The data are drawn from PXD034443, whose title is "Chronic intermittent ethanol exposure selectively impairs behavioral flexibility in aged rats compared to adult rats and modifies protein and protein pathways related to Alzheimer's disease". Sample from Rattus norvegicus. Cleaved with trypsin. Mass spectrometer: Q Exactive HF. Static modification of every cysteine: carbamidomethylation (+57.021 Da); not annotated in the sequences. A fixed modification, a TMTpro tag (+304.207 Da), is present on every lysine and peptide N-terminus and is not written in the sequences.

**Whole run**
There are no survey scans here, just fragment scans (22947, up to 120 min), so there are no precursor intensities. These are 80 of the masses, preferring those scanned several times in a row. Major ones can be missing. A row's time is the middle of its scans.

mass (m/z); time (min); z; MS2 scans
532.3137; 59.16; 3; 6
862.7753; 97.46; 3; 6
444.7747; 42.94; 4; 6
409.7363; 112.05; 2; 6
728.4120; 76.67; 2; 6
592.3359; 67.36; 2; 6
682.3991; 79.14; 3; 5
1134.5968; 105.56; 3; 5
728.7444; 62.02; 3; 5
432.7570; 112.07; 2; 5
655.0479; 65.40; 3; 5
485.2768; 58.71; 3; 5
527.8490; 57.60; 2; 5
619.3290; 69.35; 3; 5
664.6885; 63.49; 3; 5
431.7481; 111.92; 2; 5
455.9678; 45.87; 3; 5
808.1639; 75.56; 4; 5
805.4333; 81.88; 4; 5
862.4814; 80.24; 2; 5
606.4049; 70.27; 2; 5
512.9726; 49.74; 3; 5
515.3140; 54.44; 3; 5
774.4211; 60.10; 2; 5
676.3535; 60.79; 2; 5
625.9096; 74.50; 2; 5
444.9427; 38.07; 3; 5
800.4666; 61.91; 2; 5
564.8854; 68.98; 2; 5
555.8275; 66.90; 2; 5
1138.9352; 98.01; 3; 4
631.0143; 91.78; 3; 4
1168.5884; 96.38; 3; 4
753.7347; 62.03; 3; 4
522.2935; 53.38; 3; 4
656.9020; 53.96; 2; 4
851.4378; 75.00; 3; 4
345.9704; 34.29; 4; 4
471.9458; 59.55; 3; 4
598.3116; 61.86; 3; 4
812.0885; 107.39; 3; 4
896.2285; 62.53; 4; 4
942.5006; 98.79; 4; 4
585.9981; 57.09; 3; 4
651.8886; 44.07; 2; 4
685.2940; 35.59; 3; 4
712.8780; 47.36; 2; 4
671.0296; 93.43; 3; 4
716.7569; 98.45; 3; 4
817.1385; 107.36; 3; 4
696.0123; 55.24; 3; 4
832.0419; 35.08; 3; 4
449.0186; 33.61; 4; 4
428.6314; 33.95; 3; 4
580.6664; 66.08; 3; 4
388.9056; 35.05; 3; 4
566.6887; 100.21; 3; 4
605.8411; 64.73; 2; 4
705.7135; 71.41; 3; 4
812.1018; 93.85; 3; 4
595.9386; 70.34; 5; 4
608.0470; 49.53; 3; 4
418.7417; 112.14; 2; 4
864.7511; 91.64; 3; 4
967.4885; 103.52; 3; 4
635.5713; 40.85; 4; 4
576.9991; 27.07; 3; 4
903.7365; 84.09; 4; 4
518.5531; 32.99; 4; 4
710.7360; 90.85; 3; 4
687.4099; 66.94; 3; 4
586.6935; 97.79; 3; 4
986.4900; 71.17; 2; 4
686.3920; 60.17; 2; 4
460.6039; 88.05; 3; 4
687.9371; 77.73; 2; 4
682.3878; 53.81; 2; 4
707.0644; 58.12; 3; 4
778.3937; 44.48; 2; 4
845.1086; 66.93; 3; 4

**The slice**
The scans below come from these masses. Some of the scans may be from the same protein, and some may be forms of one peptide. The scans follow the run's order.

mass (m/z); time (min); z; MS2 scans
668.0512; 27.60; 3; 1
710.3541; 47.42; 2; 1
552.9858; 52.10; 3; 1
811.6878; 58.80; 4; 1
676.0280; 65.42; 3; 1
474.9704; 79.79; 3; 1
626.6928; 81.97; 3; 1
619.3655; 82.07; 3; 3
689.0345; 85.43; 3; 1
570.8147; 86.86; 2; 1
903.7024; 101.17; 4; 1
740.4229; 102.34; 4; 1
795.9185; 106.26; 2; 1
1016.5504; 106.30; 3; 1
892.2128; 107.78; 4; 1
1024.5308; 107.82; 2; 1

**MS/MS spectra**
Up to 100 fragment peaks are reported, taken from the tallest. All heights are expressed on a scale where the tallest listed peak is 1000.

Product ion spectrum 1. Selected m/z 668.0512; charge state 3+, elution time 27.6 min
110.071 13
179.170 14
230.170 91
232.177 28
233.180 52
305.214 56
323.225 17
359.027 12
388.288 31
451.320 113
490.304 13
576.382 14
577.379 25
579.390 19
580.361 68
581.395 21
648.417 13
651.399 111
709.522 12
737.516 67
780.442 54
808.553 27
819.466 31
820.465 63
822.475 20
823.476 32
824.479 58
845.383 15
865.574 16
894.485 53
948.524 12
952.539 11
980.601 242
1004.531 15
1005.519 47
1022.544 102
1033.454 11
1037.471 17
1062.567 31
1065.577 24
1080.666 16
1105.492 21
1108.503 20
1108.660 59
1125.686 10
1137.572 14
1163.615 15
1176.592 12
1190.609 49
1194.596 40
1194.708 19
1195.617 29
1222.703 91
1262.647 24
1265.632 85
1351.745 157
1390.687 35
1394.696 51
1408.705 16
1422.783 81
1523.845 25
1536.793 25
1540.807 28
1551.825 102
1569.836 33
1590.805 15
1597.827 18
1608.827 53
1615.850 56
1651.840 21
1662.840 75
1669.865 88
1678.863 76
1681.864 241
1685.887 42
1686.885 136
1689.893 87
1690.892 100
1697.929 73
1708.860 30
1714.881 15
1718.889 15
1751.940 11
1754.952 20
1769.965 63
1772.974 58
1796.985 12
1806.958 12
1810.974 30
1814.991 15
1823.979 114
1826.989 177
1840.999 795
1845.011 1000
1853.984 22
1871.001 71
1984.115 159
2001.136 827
Identified fragments:
* 451.320 = y1
* 580.361 = y2
* 651.399 = y3
* 780.442 = y4
* 894.485 = y5
* 1022.544 = y6
* 1137.572 = y7
* 1194.596 = y8
* 1265.632 = y9
* 737.516 = b1
* 808.553 = b2
* 865.574 = b3
* 980.601 = b4
* 1108.660 = b5
* 1222.703 = b6
* 1351.745 = b7
* 1422.783 = b8
* 1551.825 = b9
* 1004.531 = y6-H2O
* 1005.519 = y6-NH3
* 1176.592 = y8-H2O
* 709.522 = a1
* 1080.666 = a5
* 1194.708 = a6
* 305.214 = cleaved tag
Rank 1: KAGDQNEAEK [99%]
From: Na(+)/H(+) exchange regulatory cofactor NHE-RF1 (Nherf1, Q9JJ19)

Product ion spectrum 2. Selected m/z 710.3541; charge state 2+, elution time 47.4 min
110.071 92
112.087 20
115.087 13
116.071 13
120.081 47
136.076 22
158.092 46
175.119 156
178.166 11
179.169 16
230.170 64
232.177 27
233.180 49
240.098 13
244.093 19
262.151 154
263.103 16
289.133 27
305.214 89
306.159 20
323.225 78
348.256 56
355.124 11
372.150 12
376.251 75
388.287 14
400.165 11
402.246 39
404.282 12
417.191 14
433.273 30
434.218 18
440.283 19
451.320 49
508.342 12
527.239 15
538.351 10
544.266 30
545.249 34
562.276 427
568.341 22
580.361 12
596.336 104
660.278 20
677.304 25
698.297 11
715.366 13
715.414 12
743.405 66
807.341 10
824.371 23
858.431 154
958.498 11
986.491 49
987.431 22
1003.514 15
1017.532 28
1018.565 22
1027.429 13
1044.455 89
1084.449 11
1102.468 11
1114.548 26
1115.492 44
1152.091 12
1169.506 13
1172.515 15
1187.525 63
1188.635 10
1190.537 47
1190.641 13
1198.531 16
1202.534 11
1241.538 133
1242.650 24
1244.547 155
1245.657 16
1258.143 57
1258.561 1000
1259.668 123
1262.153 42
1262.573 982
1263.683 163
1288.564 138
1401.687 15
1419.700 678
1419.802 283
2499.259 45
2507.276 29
Identified fragments:
* 175.119 = y1
* 306.159 = y2
* 434.218 = y3
* 562.276 = y4
* 677.304 = y5
* 824.371 = y6
* 987.431 = y7
* 1044.455 = y8
* 376.251 = b1
* 433.273 = b2
* 596.336 = b3
* 743.405 = b4
* 858.431 = b5
* 986.491 = b6
* 1114.548 = b7
* 158.092 = y1-NH3
* 289.133 = y2-NH3
* 417.191 = y3-NH3
* 544.266 = y4-H2O
* 545.249 = y4-NH3
* 660.278 = y5-NH3
* 807.341 = y6-NH3
* 1027.429 = y8-NH3
* 348.256 = a1
* 568.341 = a3
* 715.414 = a4
* 958.498 = a6
* 1419.700 = precursor
* 372.150 = internal-DQQ
* 112.087 = imm(R-NH3)
* 120.081 = imm(F)
* 136.076 = imm(Y)
* 305.214 = cleaved tag
Rank 1: AGYFDQQMR [99%]
From: Cytoplasmic dynein 1 heavy chain 1 (Dync1h1, P38650)

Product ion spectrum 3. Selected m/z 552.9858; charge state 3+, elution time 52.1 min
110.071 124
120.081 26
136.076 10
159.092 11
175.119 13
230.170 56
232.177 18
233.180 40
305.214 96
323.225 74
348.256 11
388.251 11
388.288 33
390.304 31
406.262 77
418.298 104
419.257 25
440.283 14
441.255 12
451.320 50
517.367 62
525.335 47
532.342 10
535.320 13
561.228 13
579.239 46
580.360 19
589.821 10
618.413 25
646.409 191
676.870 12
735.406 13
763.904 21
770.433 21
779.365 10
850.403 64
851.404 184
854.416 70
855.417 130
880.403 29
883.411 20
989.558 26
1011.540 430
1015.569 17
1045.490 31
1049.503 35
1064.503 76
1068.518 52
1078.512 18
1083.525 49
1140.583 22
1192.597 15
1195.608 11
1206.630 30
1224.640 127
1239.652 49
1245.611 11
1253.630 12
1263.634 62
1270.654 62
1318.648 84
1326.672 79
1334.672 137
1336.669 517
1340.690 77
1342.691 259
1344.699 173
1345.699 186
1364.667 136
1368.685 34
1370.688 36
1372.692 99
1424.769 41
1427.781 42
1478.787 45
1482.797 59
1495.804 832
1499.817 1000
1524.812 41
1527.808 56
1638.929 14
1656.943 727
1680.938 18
Identified fragments:
* 451.320 = y1
* 770.433 = y4
* 1011.540 = y7
* 1140.583 = y8
* 1239.652 = y9
* 418.298 = b1
* 517.367 = b2
* 646.409 = b3
* 1206.630 = b9
* 390.304 = a1
* 618.413 = a3
* 1656.943 = precursor
* 305.214 = cleaved tag
Rank 1: LVEPGSPAEK, carrying a sodium ion in place of a proton (+21.982 Da) at an undetermined site [40%]
From: Na(+)/H(+) exchange regulatory cofactor NHE-RF1 (Nherf1, Q9JJ19), if the peptide is right

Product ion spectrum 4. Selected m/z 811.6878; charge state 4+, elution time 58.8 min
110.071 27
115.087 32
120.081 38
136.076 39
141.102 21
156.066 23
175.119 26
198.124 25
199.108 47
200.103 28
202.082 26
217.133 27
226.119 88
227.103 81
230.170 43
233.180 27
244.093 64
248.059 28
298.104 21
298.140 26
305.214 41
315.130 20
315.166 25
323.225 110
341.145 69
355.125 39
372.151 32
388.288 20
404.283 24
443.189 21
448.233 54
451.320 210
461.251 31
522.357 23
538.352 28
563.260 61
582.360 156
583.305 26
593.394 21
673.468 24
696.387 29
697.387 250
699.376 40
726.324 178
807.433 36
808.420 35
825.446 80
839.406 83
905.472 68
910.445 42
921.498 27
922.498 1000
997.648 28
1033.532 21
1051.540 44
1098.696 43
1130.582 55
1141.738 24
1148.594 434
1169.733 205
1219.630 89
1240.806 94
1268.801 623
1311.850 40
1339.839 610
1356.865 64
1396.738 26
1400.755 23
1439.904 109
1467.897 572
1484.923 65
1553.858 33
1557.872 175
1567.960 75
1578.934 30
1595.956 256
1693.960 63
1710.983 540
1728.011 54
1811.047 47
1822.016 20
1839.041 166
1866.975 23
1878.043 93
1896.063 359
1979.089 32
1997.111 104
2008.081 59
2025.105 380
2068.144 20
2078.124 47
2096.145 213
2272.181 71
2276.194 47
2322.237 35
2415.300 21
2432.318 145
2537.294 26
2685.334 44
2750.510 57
Identified fragments:
* 451.320 = y1
* 582.360 = y2
* 697.387 = y3
* 825.446 = y4
* 922.498 = y5
* 1051.540 = y6
* 1148.594 = y7
* 1219.630 = y8
* 404.283 = b1
* 673.468 = b3
* 997.648 = b6
* 1098.696 = b7
* 1169.733 = b8
* 1268.801 = b9
* 1339.839 = b10
* 1467.897 = b11
* 1595.956 = b12
* 1710.983 = b13
* 1839.041 = b14
* 1896.063 = b15
* 2025.105 = b16
* 2096.145 = b17
* 2322.237 = b19
* 808.420 = y4-NH3
* 905.472 = y5-NH3
* 1033.532 = y6-H2O
* 1130.582 = y7-H2O
* 1578.934 = b12-NH3
* 1693.960 = b13-NH3
* 1822.016 = b14-NH3
* 1878.043 = b15-H2O
* 2008.081 = b16-NH3
* 2078.124 = b17-H2O
* 1141.738 = a8
* 1240.806 = a9
* 1311.850 = a10
* 1439.904 = a11
* 1567.960 = a12
* 1811.047 = a14
* 1997.111 = a16
* 2068.144 = a17
* 807.433 = precursor-NH3^4
* 198.124 = internal-PQ-CO
* 199.108 = internal-PE-CO
* 200.103 = internal-AQ
* 226.119 = internal-PQ
* 227.103 = internal-PE
* 244.093 = internal-QN[Deamidated]
* 298.140 = internal-EAP
* 315.130 = internal-QGE
* 341.145 = internal-PQD
* 372.151 = internal-QQN[Deamidated]
* 443.189 = internal-AQQN[Deamidated]
* 305.214 = cleaved tag
Rank 1: VLRPQVTAVAQQN[Deamidated]QGEAPEPQDMK [95%]
From: Cytoplasmic dynein 1 heavy chain 1 (Dync1h1, P38650)

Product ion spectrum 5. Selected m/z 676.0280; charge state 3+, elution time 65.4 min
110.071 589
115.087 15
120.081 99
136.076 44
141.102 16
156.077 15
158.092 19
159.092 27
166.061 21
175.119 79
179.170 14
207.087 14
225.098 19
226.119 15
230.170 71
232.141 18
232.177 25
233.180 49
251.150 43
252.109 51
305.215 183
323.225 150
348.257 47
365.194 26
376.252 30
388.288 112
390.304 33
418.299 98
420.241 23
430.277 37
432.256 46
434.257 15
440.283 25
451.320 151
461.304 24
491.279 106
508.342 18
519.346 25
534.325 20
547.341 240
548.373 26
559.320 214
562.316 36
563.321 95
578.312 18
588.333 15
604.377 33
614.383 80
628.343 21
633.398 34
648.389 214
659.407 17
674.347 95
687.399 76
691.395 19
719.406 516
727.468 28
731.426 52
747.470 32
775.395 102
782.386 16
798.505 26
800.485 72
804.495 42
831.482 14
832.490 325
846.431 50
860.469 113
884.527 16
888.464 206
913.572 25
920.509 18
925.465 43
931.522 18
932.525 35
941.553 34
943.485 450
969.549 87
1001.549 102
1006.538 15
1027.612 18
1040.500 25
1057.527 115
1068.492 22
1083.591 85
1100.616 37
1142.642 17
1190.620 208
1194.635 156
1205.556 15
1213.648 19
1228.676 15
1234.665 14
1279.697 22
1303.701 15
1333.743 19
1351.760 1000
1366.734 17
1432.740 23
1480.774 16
Identified fragments:
* 175.119 = y1
* 232.141 = y2
* 430.277 = y4
* 559.320 = y5
* 674.347 = y6
* 775.395 = y7
* 846.431 = y8
* 943.485 = y9
* 1057.527 = y10
* 604.377 = b2
* 719.406 = b3
* 832.490 = b4
* 969.549 = b5
* 1083.591 = b6
* 158.092 = y1-NH3
* 1040.500 = y10-NH3
* 1234.665 = b8-NH3
* 804.495 = a4
* 941.553 = a5
* 365.194 = internal-IHN
* 110.071 = imm(H)
* 159.092 = imm(W)
* 305.215 = cleaved tag
Rank 1: WIDIHNPATN[Deamidated]EVVGR [98%]
From: Methylmalonate-semialdehyde/malonate-semialdehyde dehydrogenase [acylating], mitochondrial (Aldh6a1, Q02253)

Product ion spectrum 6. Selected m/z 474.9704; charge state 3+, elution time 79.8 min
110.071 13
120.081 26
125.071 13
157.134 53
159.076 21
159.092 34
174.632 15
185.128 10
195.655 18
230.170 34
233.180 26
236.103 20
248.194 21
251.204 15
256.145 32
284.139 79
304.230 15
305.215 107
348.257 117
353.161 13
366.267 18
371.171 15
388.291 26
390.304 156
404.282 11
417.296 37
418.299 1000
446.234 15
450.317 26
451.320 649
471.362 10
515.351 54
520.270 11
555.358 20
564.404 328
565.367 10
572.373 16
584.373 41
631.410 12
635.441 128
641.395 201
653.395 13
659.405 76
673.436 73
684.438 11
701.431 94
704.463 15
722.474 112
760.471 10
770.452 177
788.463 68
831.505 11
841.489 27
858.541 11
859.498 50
Identified fragments:
* 451.320 = y1
* 564.404 = y2
* 635.441 = y3
* 722.474 = y4
* 418.299 = b1
* 515.351 = b2
* 701.431 = b3
* 788.463 = b4
* 859.498 = b5
* 704.463 = y4-H2O
* 770.452 = b4-H2O
* 841.489 = b5-H2O
* 390.304 = a1
* 673.436 = a3
* 760.471 = a4
* 831.505 = a5
* 157.134 = internal-AL-CO
* 159.076 = internal-SA
* 185.128 = internal-AL
* 256.145 = internal-PW-CO
* 284.139 = internal-PW
* 353.161 = internal-PWS-H2O
* 371.171 = internal-PWS
* 159.092 = imm(W)
* 305.215 = cleaved tag
Rank 1: IPWSALK [99%]
From: Cytoplasmic dynein 1 heavy chain 1 (Dync1h1, P38650)

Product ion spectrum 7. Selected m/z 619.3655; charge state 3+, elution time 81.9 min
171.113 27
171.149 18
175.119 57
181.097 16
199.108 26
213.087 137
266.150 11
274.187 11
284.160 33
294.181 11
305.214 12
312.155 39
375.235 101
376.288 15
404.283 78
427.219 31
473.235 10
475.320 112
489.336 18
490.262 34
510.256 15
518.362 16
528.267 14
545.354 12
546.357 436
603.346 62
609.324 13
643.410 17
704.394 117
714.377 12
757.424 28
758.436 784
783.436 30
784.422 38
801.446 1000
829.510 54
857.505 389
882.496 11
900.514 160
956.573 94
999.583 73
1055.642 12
Identified fragments:
* 175.119 = y1
* 274.187 = y2
* 375.235 = y3
* 490.262 = y4
* 603.346 = y5
* 704.394 = y6
* 801.446 = y7
* 900.514 = y8
* 999.583 = y9
* 404.283 = b1
* 475.320 = b2
* 546.357 = b3
* 643.410 = b4
* 758.436 = b5
* 857.505 = b6
* 956.573 = b7
* 1055.642 = b8
* 473.235 = y4-NH3
* 783.436 = y7-H2O
* 784.422 = y7-NH3
* 882.496 = y8-H2O
* 376.288 = a1
* 518.362 = a3
* 829.510 = a6
* 171.113 = internal-PT-CO
* 181.097 = internal-PT-H2O
* 199.108 = internal-PT
* 213.087 = internal-PD
* 312.155 = internal-PDV
* 427.219 = internal-PTLD
* 528.267 = internal-PTLDT
* 305.214 = cleaved tag
Rank 1: VAAPDVVVPTLDTVR [99%]
From: Cytoplasmic dynein 1 heavy chain 1 (Dync1h1, P38650)

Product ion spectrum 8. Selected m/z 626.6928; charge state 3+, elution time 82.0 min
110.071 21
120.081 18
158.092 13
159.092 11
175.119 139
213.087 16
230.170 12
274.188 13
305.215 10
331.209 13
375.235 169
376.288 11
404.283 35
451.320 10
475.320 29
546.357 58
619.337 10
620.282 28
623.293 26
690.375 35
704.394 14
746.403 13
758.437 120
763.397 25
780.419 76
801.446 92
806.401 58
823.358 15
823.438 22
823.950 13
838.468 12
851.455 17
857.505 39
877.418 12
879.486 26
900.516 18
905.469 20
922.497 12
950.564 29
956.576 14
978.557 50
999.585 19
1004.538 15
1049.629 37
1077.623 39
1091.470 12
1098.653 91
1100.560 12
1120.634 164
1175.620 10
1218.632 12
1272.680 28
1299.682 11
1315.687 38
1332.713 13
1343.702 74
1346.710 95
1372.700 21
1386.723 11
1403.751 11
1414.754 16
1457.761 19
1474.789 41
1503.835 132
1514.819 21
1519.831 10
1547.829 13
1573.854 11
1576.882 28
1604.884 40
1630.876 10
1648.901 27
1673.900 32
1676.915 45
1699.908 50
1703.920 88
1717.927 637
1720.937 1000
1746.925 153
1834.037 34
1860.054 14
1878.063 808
Against scan 7, this peptide measures about 21.98 Da heavier. The peaks in common include scan 7's b3, y1, y2, y3, y6, y7, y8 and y9. Shifted by that mass: scan 7's b5 to 780.419, b6 to 879.486, b7 to 978.557, b8 to 1077.623.
Identified fragments:
* 175.119 = y1
* 274.188 = y2
* 375.235 = y3
* 704.394 = y6
* 801.446 = y7
* 900.516 = y8
* 999.585 = y9
* 1098.653 = y10
* 1332.713 = y12
* 1403.751 = y13
* 1474.789 = y14
* 404.283 = b1
* 475.320 = b2
* 546.357 = b3
* 780.419 = b5
* 879.486 = b6
* 978.557 = b7
* 1077.623 = b8
* 1503.835 = b12
* 1604.884 = b13
* 158.092 = y1-NH3
* 1218.632 = y11-NH3
* 1315.687 = y12-NH3
* 1386.723 = y13-NH3
* 1457.761 = y14-NH3
* 376.288 = a1
* 950.564 = a7
* 1049.629 = a8
* 1576.882 = a13
* 1878.063 = precursor
* 305.215 = cleaved tag
Rank 1: VAAPDVVVPTLDTVR, carrying a sodium ion in place of a proton (+21.982 Da) at an undetermined site [90%]
From: Cytoplasmic dynein 1 heavy chain 1 (Dync1h1, P38650)

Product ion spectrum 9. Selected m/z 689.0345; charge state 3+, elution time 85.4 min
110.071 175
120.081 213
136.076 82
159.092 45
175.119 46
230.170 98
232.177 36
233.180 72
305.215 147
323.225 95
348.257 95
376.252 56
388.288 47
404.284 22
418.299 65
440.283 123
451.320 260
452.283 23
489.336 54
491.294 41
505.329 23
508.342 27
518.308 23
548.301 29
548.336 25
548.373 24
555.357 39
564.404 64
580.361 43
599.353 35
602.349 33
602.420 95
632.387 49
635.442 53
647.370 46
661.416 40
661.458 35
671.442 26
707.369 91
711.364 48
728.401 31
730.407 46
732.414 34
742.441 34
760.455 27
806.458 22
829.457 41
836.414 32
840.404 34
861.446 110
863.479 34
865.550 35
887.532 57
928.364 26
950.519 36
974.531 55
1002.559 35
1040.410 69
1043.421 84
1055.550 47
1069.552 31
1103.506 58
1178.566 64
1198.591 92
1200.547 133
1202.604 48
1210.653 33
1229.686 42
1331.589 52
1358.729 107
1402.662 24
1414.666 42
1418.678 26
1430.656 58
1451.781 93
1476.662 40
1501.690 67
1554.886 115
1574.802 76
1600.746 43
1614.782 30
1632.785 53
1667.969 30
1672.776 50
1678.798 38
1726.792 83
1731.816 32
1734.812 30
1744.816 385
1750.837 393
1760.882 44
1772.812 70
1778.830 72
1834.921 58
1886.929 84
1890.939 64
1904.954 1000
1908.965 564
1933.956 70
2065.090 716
Identified fragments:
* 451.320 = y1
* 564.404 = y2
* 635.442 = y3
* 865.550 = y5
* 1002.559 = y6
* 1229.686 = y8
* 1358.729 = y9
* 1574.802 = y11
* 491.294 = b1
* 707.369 = b3
* 836.414 = b4
* 1200.547 = b7
* 1331.589 = b8
* 1430.656 = b9
* 1501.690 = b10
* 1614.782 = b11
* 1402.662 = a9
* 2065.090 = precursor
* 159.092 = imm(W)
* 305.215 = cleaved tag
Rank 1: WTDENIDMVALK plus a sodium ion in place of a proton (+21.982 Da), site not determined [40%]
From: Cytoplasmic dynein 1 heavy chain 1 (Dync1h1, P38650), if the peptide is right

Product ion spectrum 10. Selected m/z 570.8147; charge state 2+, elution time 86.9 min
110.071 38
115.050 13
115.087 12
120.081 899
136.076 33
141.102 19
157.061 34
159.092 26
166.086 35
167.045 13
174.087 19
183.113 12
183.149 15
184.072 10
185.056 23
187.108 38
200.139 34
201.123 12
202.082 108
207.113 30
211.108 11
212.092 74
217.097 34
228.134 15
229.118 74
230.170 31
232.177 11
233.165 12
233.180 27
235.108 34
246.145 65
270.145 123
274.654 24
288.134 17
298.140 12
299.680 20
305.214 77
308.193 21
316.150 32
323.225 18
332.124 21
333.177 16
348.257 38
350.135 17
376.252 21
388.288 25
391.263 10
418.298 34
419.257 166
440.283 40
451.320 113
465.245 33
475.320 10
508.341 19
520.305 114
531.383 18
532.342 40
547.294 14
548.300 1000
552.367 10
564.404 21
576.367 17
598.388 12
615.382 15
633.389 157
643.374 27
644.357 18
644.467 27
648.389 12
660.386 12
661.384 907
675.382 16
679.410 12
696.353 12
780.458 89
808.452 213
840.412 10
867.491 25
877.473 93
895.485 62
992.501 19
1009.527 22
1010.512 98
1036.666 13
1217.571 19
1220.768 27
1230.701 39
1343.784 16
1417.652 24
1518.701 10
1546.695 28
Identified fragments:
* 246.145 = y2
* 333.177 = y3
* 419.257 = b1
* 548.300 = b2
* 661.384 = b3
* 808.452 = b4
* 895.485 = b5
* 1009.527 = b6
* 228.134 = y2-H2O
* 229.118 = y2-NH3
* 316.150 = y3-NH3
* 643.374 = b3-H2O
* 644.357 = b3-NH3
* 877.473 = b5-H2O
* 992.501 = b6-NH3
* 391.263 = a1
* 520.305 = a2
* 633.389 = a3
* 780.458 = a4
* 867.491 = a5
* 174.087 = internal-SN-CO
* 184.072 = internal-SN-H2O
* 202.082 = internal-SN
* 207.113 = internal-FS-CO
* 217.097 = internal-FS-H2O
* 235.108 = internal-FS
* 120.081 = imm(F)
* 305.214 = cleaved tag
Rank 1: NELFSNL [99%]
From: Na(+)/H(+) exchange regulatory cofactor NHE-RF1 (Nherf1, Q9JJ19)

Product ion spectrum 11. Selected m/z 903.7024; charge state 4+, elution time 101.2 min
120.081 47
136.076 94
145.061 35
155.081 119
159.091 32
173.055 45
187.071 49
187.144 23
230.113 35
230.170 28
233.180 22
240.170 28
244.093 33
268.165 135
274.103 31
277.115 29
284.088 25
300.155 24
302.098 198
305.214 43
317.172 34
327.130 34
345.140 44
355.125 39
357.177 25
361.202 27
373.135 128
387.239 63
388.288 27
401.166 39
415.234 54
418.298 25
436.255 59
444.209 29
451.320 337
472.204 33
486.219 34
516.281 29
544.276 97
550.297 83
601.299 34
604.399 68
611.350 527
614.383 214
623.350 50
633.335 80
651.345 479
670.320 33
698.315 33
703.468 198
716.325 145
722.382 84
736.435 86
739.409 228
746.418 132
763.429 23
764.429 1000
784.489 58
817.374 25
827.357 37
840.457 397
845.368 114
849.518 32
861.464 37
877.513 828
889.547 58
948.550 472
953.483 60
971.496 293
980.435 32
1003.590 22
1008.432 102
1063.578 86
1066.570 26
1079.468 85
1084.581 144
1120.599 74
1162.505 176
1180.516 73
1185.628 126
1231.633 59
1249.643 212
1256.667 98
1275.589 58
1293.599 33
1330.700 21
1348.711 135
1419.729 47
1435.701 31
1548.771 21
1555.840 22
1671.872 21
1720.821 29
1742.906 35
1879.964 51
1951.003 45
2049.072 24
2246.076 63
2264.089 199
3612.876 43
Identified fragments:
* 451.320 = y1
* 611.350 = y2
* 739.409 = y3
* 840.457 = y4
* 971.496 = y5
* 1084.581 = y6
* 1185.628 = y7
* 1256.667 = y8
* 1419.729 = y9
* 1548.771 = y10
* 1720.821 = y12
* 2264.089 = y17
* 436.255 = b1
* 550.297 = b2
* 651.345 = b3
* 764.429 = b4
* 877.513 = b5
* 948.550 = b6
* 1063.578 = b7
* 1120.599 = b8
* 1249.643 = b9
* 1348.711 = b10
* 722.382 = y3-NH3
* 953.483 = y5-H2O
* 1066.570 = y6-H2O
* 2246.076 = y17-H2O
* 633.335 = b3-H2O
* 746.418 = b4-H2O
* 1231.633 = b9-H2O
* 1330.700 = b10-H2O
* 623.350 = a3
* 736.435 = a4
* 849.518 = a5
* 145.061 = internal-N[Deamidated]G-CO
* 155.081 = internal-PG
* 173.055 = internal-N[Deamidated]G
* 187.071 = internal-AN[Deamidated]
* 230.113 = internal-TQ
* 244.093 = internal-AN[Deamidated]G
* 268.165 = internal-PGL
* 284.088 = internal-N[Deamidated]GE-H2O
* 300.155 = internal-LAN[Deamidated]
* 302.098 = internal-N[Deamidated]GE
* 357.177 = internal-LAN[Deamidated]G
* 373.135 = internal-AN[Deamidated]GE
* 401.166 = internal-N[Deamidated]GEV
* 415.234 = internal-PGLF
* 544.276 = internal-PGLFE
* 601.299 = internal-PGLFEG
* 120.081 = imm(F)
* 136.076 = imm(Y)
* 305.214 = cleaved tag
Rank 1: MNTLLAN[Deamidated]GEVPGLFEGDEYATLMTQCK [99%]
From: Cytoplasmic dynein 1 heavy chain 1 (Dync1h1, P38650)

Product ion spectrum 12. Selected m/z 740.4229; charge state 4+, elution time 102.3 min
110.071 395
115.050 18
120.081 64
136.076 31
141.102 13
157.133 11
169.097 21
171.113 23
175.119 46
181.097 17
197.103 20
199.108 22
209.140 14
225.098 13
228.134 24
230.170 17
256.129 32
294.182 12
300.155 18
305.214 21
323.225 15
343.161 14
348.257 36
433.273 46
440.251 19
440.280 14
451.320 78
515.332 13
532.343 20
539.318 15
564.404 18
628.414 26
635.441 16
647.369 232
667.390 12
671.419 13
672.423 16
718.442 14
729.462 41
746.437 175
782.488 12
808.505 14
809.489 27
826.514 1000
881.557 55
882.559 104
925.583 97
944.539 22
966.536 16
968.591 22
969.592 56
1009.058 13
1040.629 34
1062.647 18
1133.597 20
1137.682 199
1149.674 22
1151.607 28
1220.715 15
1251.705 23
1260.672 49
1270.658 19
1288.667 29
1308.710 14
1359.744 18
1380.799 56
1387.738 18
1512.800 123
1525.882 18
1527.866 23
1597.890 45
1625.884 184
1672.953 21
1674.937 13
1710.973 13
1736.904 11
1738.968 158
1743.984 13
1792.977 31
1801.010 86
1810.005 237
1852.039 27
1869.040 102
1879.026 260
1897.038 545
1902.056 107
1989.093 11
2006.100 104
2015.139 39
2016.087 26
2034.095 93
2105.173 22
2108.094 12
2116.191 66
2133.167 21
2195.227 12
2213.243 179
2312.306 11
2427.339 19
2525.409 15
Identified fragments: no ion series assigned
Rank 1: no reliable match

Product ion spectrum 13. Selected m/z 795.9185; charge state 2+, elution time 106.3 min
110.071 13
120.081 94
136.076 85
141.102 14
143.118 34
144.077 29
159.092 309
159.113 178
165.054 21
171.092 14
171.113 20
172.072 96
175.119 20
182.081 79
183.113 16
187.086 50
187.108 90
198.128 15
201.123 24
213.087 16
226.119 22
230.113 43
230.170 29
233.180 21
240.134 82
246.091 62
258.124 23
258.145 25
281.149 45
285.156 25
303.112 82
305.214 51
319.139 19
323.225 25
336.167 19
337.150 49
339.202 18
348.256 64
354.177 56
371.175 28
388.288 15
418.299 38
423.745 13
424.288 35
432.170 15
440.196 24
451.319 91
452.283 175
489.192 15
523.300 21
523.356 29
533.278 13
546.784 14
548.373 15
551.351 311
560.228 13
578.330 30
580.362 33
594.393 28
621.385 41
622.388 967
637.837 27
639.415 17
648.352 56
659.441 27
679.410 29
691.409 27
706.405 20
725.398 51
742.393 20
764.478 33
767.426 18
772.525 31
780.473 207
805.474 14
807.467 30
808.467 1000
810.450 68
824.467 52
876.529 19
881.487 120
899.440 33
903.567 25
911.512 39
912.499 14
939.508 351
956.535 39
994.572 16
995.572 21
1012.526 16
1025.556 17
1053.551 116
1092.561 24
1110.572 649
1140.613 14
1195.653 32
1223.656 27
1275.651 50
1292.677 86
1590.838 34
Identified fragments:
* 182.081 = y1
* 281.149 = y2
* 452.283 = b1
* 551.351 = b2
* 622.388 = b3
* 808.467 = b4
* 939.508 = b5
* 1053.551 = b6
* 1110.572 = b7
* 1223.656 = b8
* 1092.561 = b7-H2O
* 1292.677 = b9-H2O
* 424.288 = a1
* 523.356 = a2
* 594.393 = a3
* 780.473 = a4
* 911.512 = a5
* 1025.556 = a6
* 1195.653 = a8
* 1590.838 = precursor
* 143.118 = internal-VA-CO
* 144.077 = internal-NG-CO
* 159.113 = internal-SV-CO
* 171.113 = internal-VA
* 172.072 = internal-NG
* 183.113 = internal-LS-H2O
* 187.108 = internal-SV
* 201.123 = internal-LS
* 240.134 = internal-GLS-H2O
* 246.091 = internal-MN
* 258.124 = internal-AW
* 258.145 = internal-GLS
* 285.156 = internal-NGL
* 303.112 = internal-MNG
* 432.170 = internal-WMN
* 489.192 = internal-WMNG
* 120.081 = imm(F)
* 136.076 = imm(Y)
* 159.092 = imm(W)
* 305.214 = cleaved tag
Rank 1: FVAWMNGLSVY [99%]
From: Cytoplasmic dynein 1 heavy chain 1 (Dync1h1, P38650)

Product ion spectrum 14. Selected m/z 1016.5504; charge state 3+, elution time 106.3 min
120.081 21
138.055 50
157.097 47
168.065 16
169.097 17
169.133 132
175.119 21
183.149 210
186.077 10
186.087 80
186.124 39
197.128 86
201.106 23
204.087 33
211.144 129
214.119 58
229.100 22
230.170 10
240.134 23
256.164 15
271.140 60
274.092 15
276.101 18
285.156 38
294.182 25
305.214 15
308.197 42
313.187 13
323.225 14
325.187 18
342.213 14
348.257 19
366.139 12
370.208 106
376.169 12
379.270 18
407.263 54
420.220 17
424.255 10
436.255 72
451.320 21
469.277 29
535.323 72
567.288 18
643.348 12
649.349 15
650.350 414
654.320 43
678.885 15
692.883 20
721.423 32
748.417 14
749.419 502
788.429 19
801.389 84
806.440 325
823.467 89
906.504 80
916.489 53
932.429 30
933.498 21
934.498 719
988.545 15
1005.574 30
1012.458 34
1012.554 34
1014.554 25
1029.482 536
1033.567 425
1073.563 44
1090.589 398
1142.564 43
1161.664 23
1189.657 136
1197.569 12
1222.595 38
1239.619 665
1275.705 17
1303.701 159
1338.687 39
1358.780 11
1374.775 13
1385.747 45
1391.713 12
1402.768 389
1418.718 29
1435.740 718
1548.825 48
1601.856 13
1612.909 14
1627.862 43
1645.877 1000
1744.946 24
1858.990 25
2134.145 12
Identified fragments:
* 175.119 = y1
* 420.220 = y4
* 567.288 = y5
* 654.320 = y6
* 801.389 = y7
* 932.429 = y8
* 1029.482 = y9
* 1142.564 = y10
* 1239.619 = y11
* 1338.687 = y12
* 1435.740 = y13
* 1548.825 = y14
* 1645.877 = y15
* 1744.946 = y16
* 1858.990 = y17
* 436.255 = b1
* 535.323 = b2
* 650.350 = b3
* 749.419 = b4
* 806.440 = b5
* 934.498 = b6
* 1033.567 = b7
* 1090.589 = b8
* 1189.657 = b9
* 1303.701 = b10
* 1402.768 = b11
* 1612.909 = b13
* 1012.458 = y9-NH3
* 1222.595 = y11-NH3
* 1418.718 = y13-NH3
* 1627.862 = y15-H2O
* 788.429 = b5-H2O
* 916.489 = b6-H2O
* 1073.563 = b8-NH3
* 1385.747 = b11-NH3
* 721.423 = a4
* 906.504 = a6
* 1005.574 = a7
* 1161.664 = a9
* 1275.705 = a10
* 1374.775 = a11
* 157.097 = internal-VG
* 169.133 = internal-VP-CO
* 183.149 = internal-PI-CO
* 186.087 = internal-GQ
* 186.124 = internal-VN-CO
* 197.128 = internal-VP
* 201.106 = internal-PM-CO
* 211.144 = internal-PI
* 214.119 = internal-VN
* 229.100 = internal-PM
* 256.164 = internal-VGV
* 271.140 = internal-GVN
* 285.156 = internal-VGQ
* 294.182 = internal-PVP
* 308.197 = internal-PIP
* 313.187 = internal-VNV
* 370.208 = internal-VGVN
* 376.169 = internal-PMF
* 407.263 = internal-VPIP
* 424.255 = internal-NVPI
* 120.081 = imm(F)
* 305.214 = cleaved tag
Rank 1: MVDVGQVGVNVPIPVPLPMFSFTGSR [99%]
From: Methylmalonate-semialdehyde/malonate-semialdehyde dehydrogenase [acylating], mitochondrial (Aldh6a1, Q02253)

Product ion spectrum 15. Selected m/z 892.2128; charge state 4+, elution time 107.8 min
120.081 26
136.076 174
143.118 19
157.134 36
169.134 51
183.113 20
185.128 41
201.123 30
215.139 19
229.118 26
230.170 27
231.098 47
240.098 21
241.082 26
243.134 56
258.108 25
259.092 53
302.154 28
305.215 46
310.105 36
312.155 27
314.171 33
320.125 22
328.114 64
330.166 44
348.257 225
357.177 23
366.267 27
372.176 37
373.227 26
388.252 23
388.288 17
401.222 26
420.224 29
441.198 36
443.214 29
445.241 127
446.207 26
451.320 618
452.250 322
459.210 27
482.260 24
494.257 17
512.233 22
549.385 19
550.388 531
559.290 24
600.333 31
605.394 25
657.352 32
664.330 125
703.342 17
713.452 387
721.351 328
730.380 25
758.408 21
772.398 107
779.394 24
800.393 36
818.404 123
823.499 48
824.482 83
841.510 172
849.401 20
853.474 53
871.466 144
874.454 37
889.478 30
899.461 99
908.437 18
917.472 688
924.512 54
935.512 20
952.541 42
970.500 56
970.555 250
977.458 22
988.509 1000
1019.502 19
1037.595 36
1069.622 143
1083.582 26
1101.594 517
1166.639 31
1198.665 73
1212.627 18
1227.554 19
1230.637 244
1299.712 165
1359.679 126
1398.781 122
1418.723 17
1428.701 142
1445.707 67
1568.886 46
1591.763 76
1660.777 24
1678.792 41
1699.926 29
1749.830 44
Identified fragments:
* 451.320 = y1
* 550.388 = y2
* 713.452 = y3
* 841.510 = y4
* 970.555 = y5
* 1069.622 = y6
* 1198.665 = y7
* 1299.712 = y8
* 1398.781 = y9
* 1568.886 = y11
* 1699.926 = y12
* 935.512 = y14^2
* 452.250 = b1
* 664.330 = b3
* 721.351 = b4
* 818.404 = b5
* 917.472 = b6
* 988.509 = b7
* 1101.594 = b8
* 1230.637 = b9
* 1359.679 = b10
* 823.499 = y4-H2O
* 824.482 = y4-NH3
* 952.541 = y5-H2O
* 600.333 = b3-CH4SO
* 657.352 = b4-CH4SO
* 703.342 = b4-H2O
* 800.393 = b5-H2O
* 853.474 = b6-CH4SO
* 899.461 = b6-H2O
* 924.512 = b7-CH4SO
* 970.500 = b7-H2O
* 1037.595 = b8-CH4SO
* 1083.582 = b8-H2O
* 1166.639 = b9-CH4SO
* 1212.627 = b9-H2O
* 1428.701 = b11-H2O
* 1591.763 = b12-H2O
* 1678.792 = b13-H2O
* 1749.830 = b14-H2O
* 889.478 = a6
* 157.134 = internal-AL-CO
* 183.113 = internal-VT-H2O
* 185.128 = internal-AL
* 201.123 = internal-VT
* 215.139 = internal-LE-CO
* 229.118 = internal-EV
* 231.098 = internal-TE
* 240.098 = internal-EQ-H2O
* 241.082 = internal-EE-H2O
* 243.134 = internal-LE
* 258.108 = internal-EQ
* 259.092 = internal-EE
* 302.154 = internal-AVM
* 312.155 = internal-VTE-H2O
* 314.171 = internal-ALE
* 330.166 = internal-VTE
* 357.177 = internal-VEQ
* 372.176 = internal-LEE
* 401.222 = internal-VMGI
* 443.214 = internal-ALEE
* 459.210 = internal-LEES
* 136.076 = imm(Y)
* 305.215 = cleaved tag
Rank 1: M[Oxidation]PDGPVALEESYSAVMGIVTEVEQYVK [99%]
From: a variant or close relative of Cytoplasmic dynein 1 heavy chain 1 (Dync1h1, P38650)

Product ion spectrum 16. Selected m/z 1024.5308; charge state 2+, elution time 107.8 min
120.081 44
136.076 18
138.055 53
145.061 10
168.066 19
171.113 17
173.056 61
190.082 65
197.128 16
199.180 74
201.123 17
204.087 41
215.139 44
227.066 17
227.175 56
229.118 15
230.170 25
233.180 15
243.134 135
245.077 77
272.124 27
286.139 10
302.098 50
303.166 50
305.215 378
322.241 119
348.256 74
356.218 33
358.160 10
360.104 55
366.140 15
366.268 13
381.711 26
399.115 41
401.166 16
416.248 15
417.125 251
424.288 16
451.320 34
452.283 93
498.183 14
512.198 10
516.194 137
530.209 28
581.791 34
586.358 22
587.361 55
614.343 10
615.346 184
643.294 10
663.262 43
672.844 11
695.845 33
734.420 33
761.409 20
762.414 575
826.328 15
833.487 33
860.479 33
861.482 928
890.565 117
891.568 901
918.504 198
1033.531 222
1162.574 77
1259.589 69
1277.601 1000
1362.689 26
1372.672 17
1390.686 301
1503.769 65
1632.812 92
Identified fragments:
* 190.082 = y2
* 303.166 = y3
* 416.248 = y4
* 452.283 = b1
* 615.346 = b2
* 762.414 = b3
* 861.482 = b4
* 918.504 = b5
* 1033.531 = b6
* 1162.574 = b7
* 1277.601 = b8
* 1390.686 = b9
* 1503.769 = b10
* 1632.812 = b11
* 173.056 = y2-NH3
* 286.139 = y3-NH3
* 1259.589 = b8-H2O
* 1372.672 = b9-H2O
* 424.288 = a1
* 734.420 = a3
* 833.487 = a4
* 1362.689 = a9
* 171.113 = internal-IG
* 199.180 = internal-LL-CO
* 201.123 = internal-DL-CO
* 215.139 = internal-LE-CO
* 227.066 = internal-DE-H2O
* 227.175 = internal-LL
* 229.118 = internal-DL
* 243.134 = internal-LE
* 245.077 = internal-DE
* 272.124 = internal-VGD
* 302.098 = internal-GDE
* 356.218 = internal-LLE
* 358.160 = internal-EDL
* 360.104 = internal-DED
* 401.166 = internal-VGDE
* 417.125 = internal-GDED
* 120.081 = imm(F)
* 136.076 = imm(Y)
* 305.215 = cleaved tag
Rank 1: FYFVGDEDLLEIIGN [99%]
From: Cytoplasmic dynein 1 heavy chain 1 (Dync1h1, P38650)

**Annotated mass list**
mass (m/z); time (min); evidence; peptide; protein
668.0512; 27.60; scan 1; KAGDQNEAEK; Nherf1
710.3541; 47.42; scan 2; AGYFDQQMR; Dync1h1
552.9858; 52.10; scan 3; LVEPGSPAEK and a sodium ion in place of a proton (+21.982 Da), position not fixed by the fragments (only a guess); Nherf1, if the peptide is right
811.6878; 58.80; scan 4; VLRPQVTAVAQQN[Deamidated]QGEAPEPQDMK; Dync1h1
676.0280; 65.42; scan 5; WIDIHNPATN[Deamidated]EVVGR; Aldh6a1
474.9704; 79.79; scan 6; IPWSALK; Dync1h1
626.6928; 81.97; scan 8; VAAPDVVVPTLDTVR and a sodium ion in place of a proton (+21.982 Da), position not fixed by the fragments; Dync1h1
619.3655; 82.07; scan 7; VAAPDVVVPTLDTVR; Dync1h1
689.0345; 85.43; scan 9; WTDENIDMVALK + a sodium ion in place of a proton (+21.982 Da) (site open) (only a guess); Dync1h1, if the peptide is right
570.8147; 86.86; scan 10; NELFSNL; Nherf1
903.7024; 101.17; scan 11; MNTLLAN[Deamidated]GEVPGLFEGDEYATLMTQCK; Dync1h1
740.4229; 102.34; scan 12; unknown; -
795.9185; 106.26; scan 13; FVAWMNGLSVY; Dync1h1
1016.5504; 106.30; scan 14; MVDVGQVGVNVPIPVPLPMFSFTGSR; Aldh6a1
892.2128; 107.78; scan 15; M[Oxidation]PDGPVALEESYSAVMGIVTEVEQYVK; a variant or close relative of Dync1h1
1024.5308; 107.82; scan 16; FYFVGDEDLLEIIGN; Dync1h1

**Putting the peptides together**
- Scans 1 and 10: 2 peptides of Na(+)/H(+) exchange regulatory cofactor NHE-RF1 (Nherf1, Q9JJ19). These scans cover residues 130-139 and 350-356 of its 356 residues. Scan 3 may belong here too.
- Scans 2, 4, 6, 7, 8, 11, 13, 15 and 16: 8 peptides of Cytoplasmic dynein 1 heavy chain 1 (Dync1h1, P38650) or of its close relatives. Scan 9 may belong here too.
- Scans 5 and 14: 2 peptides of Methylmalonate-semialdehyde/malonate-semialdehyde dehydrogenase [acylating], mitochondrial (Aldh6a1, Q02253). These scans cover residues 56-70 and 463-488 of its 535 residues.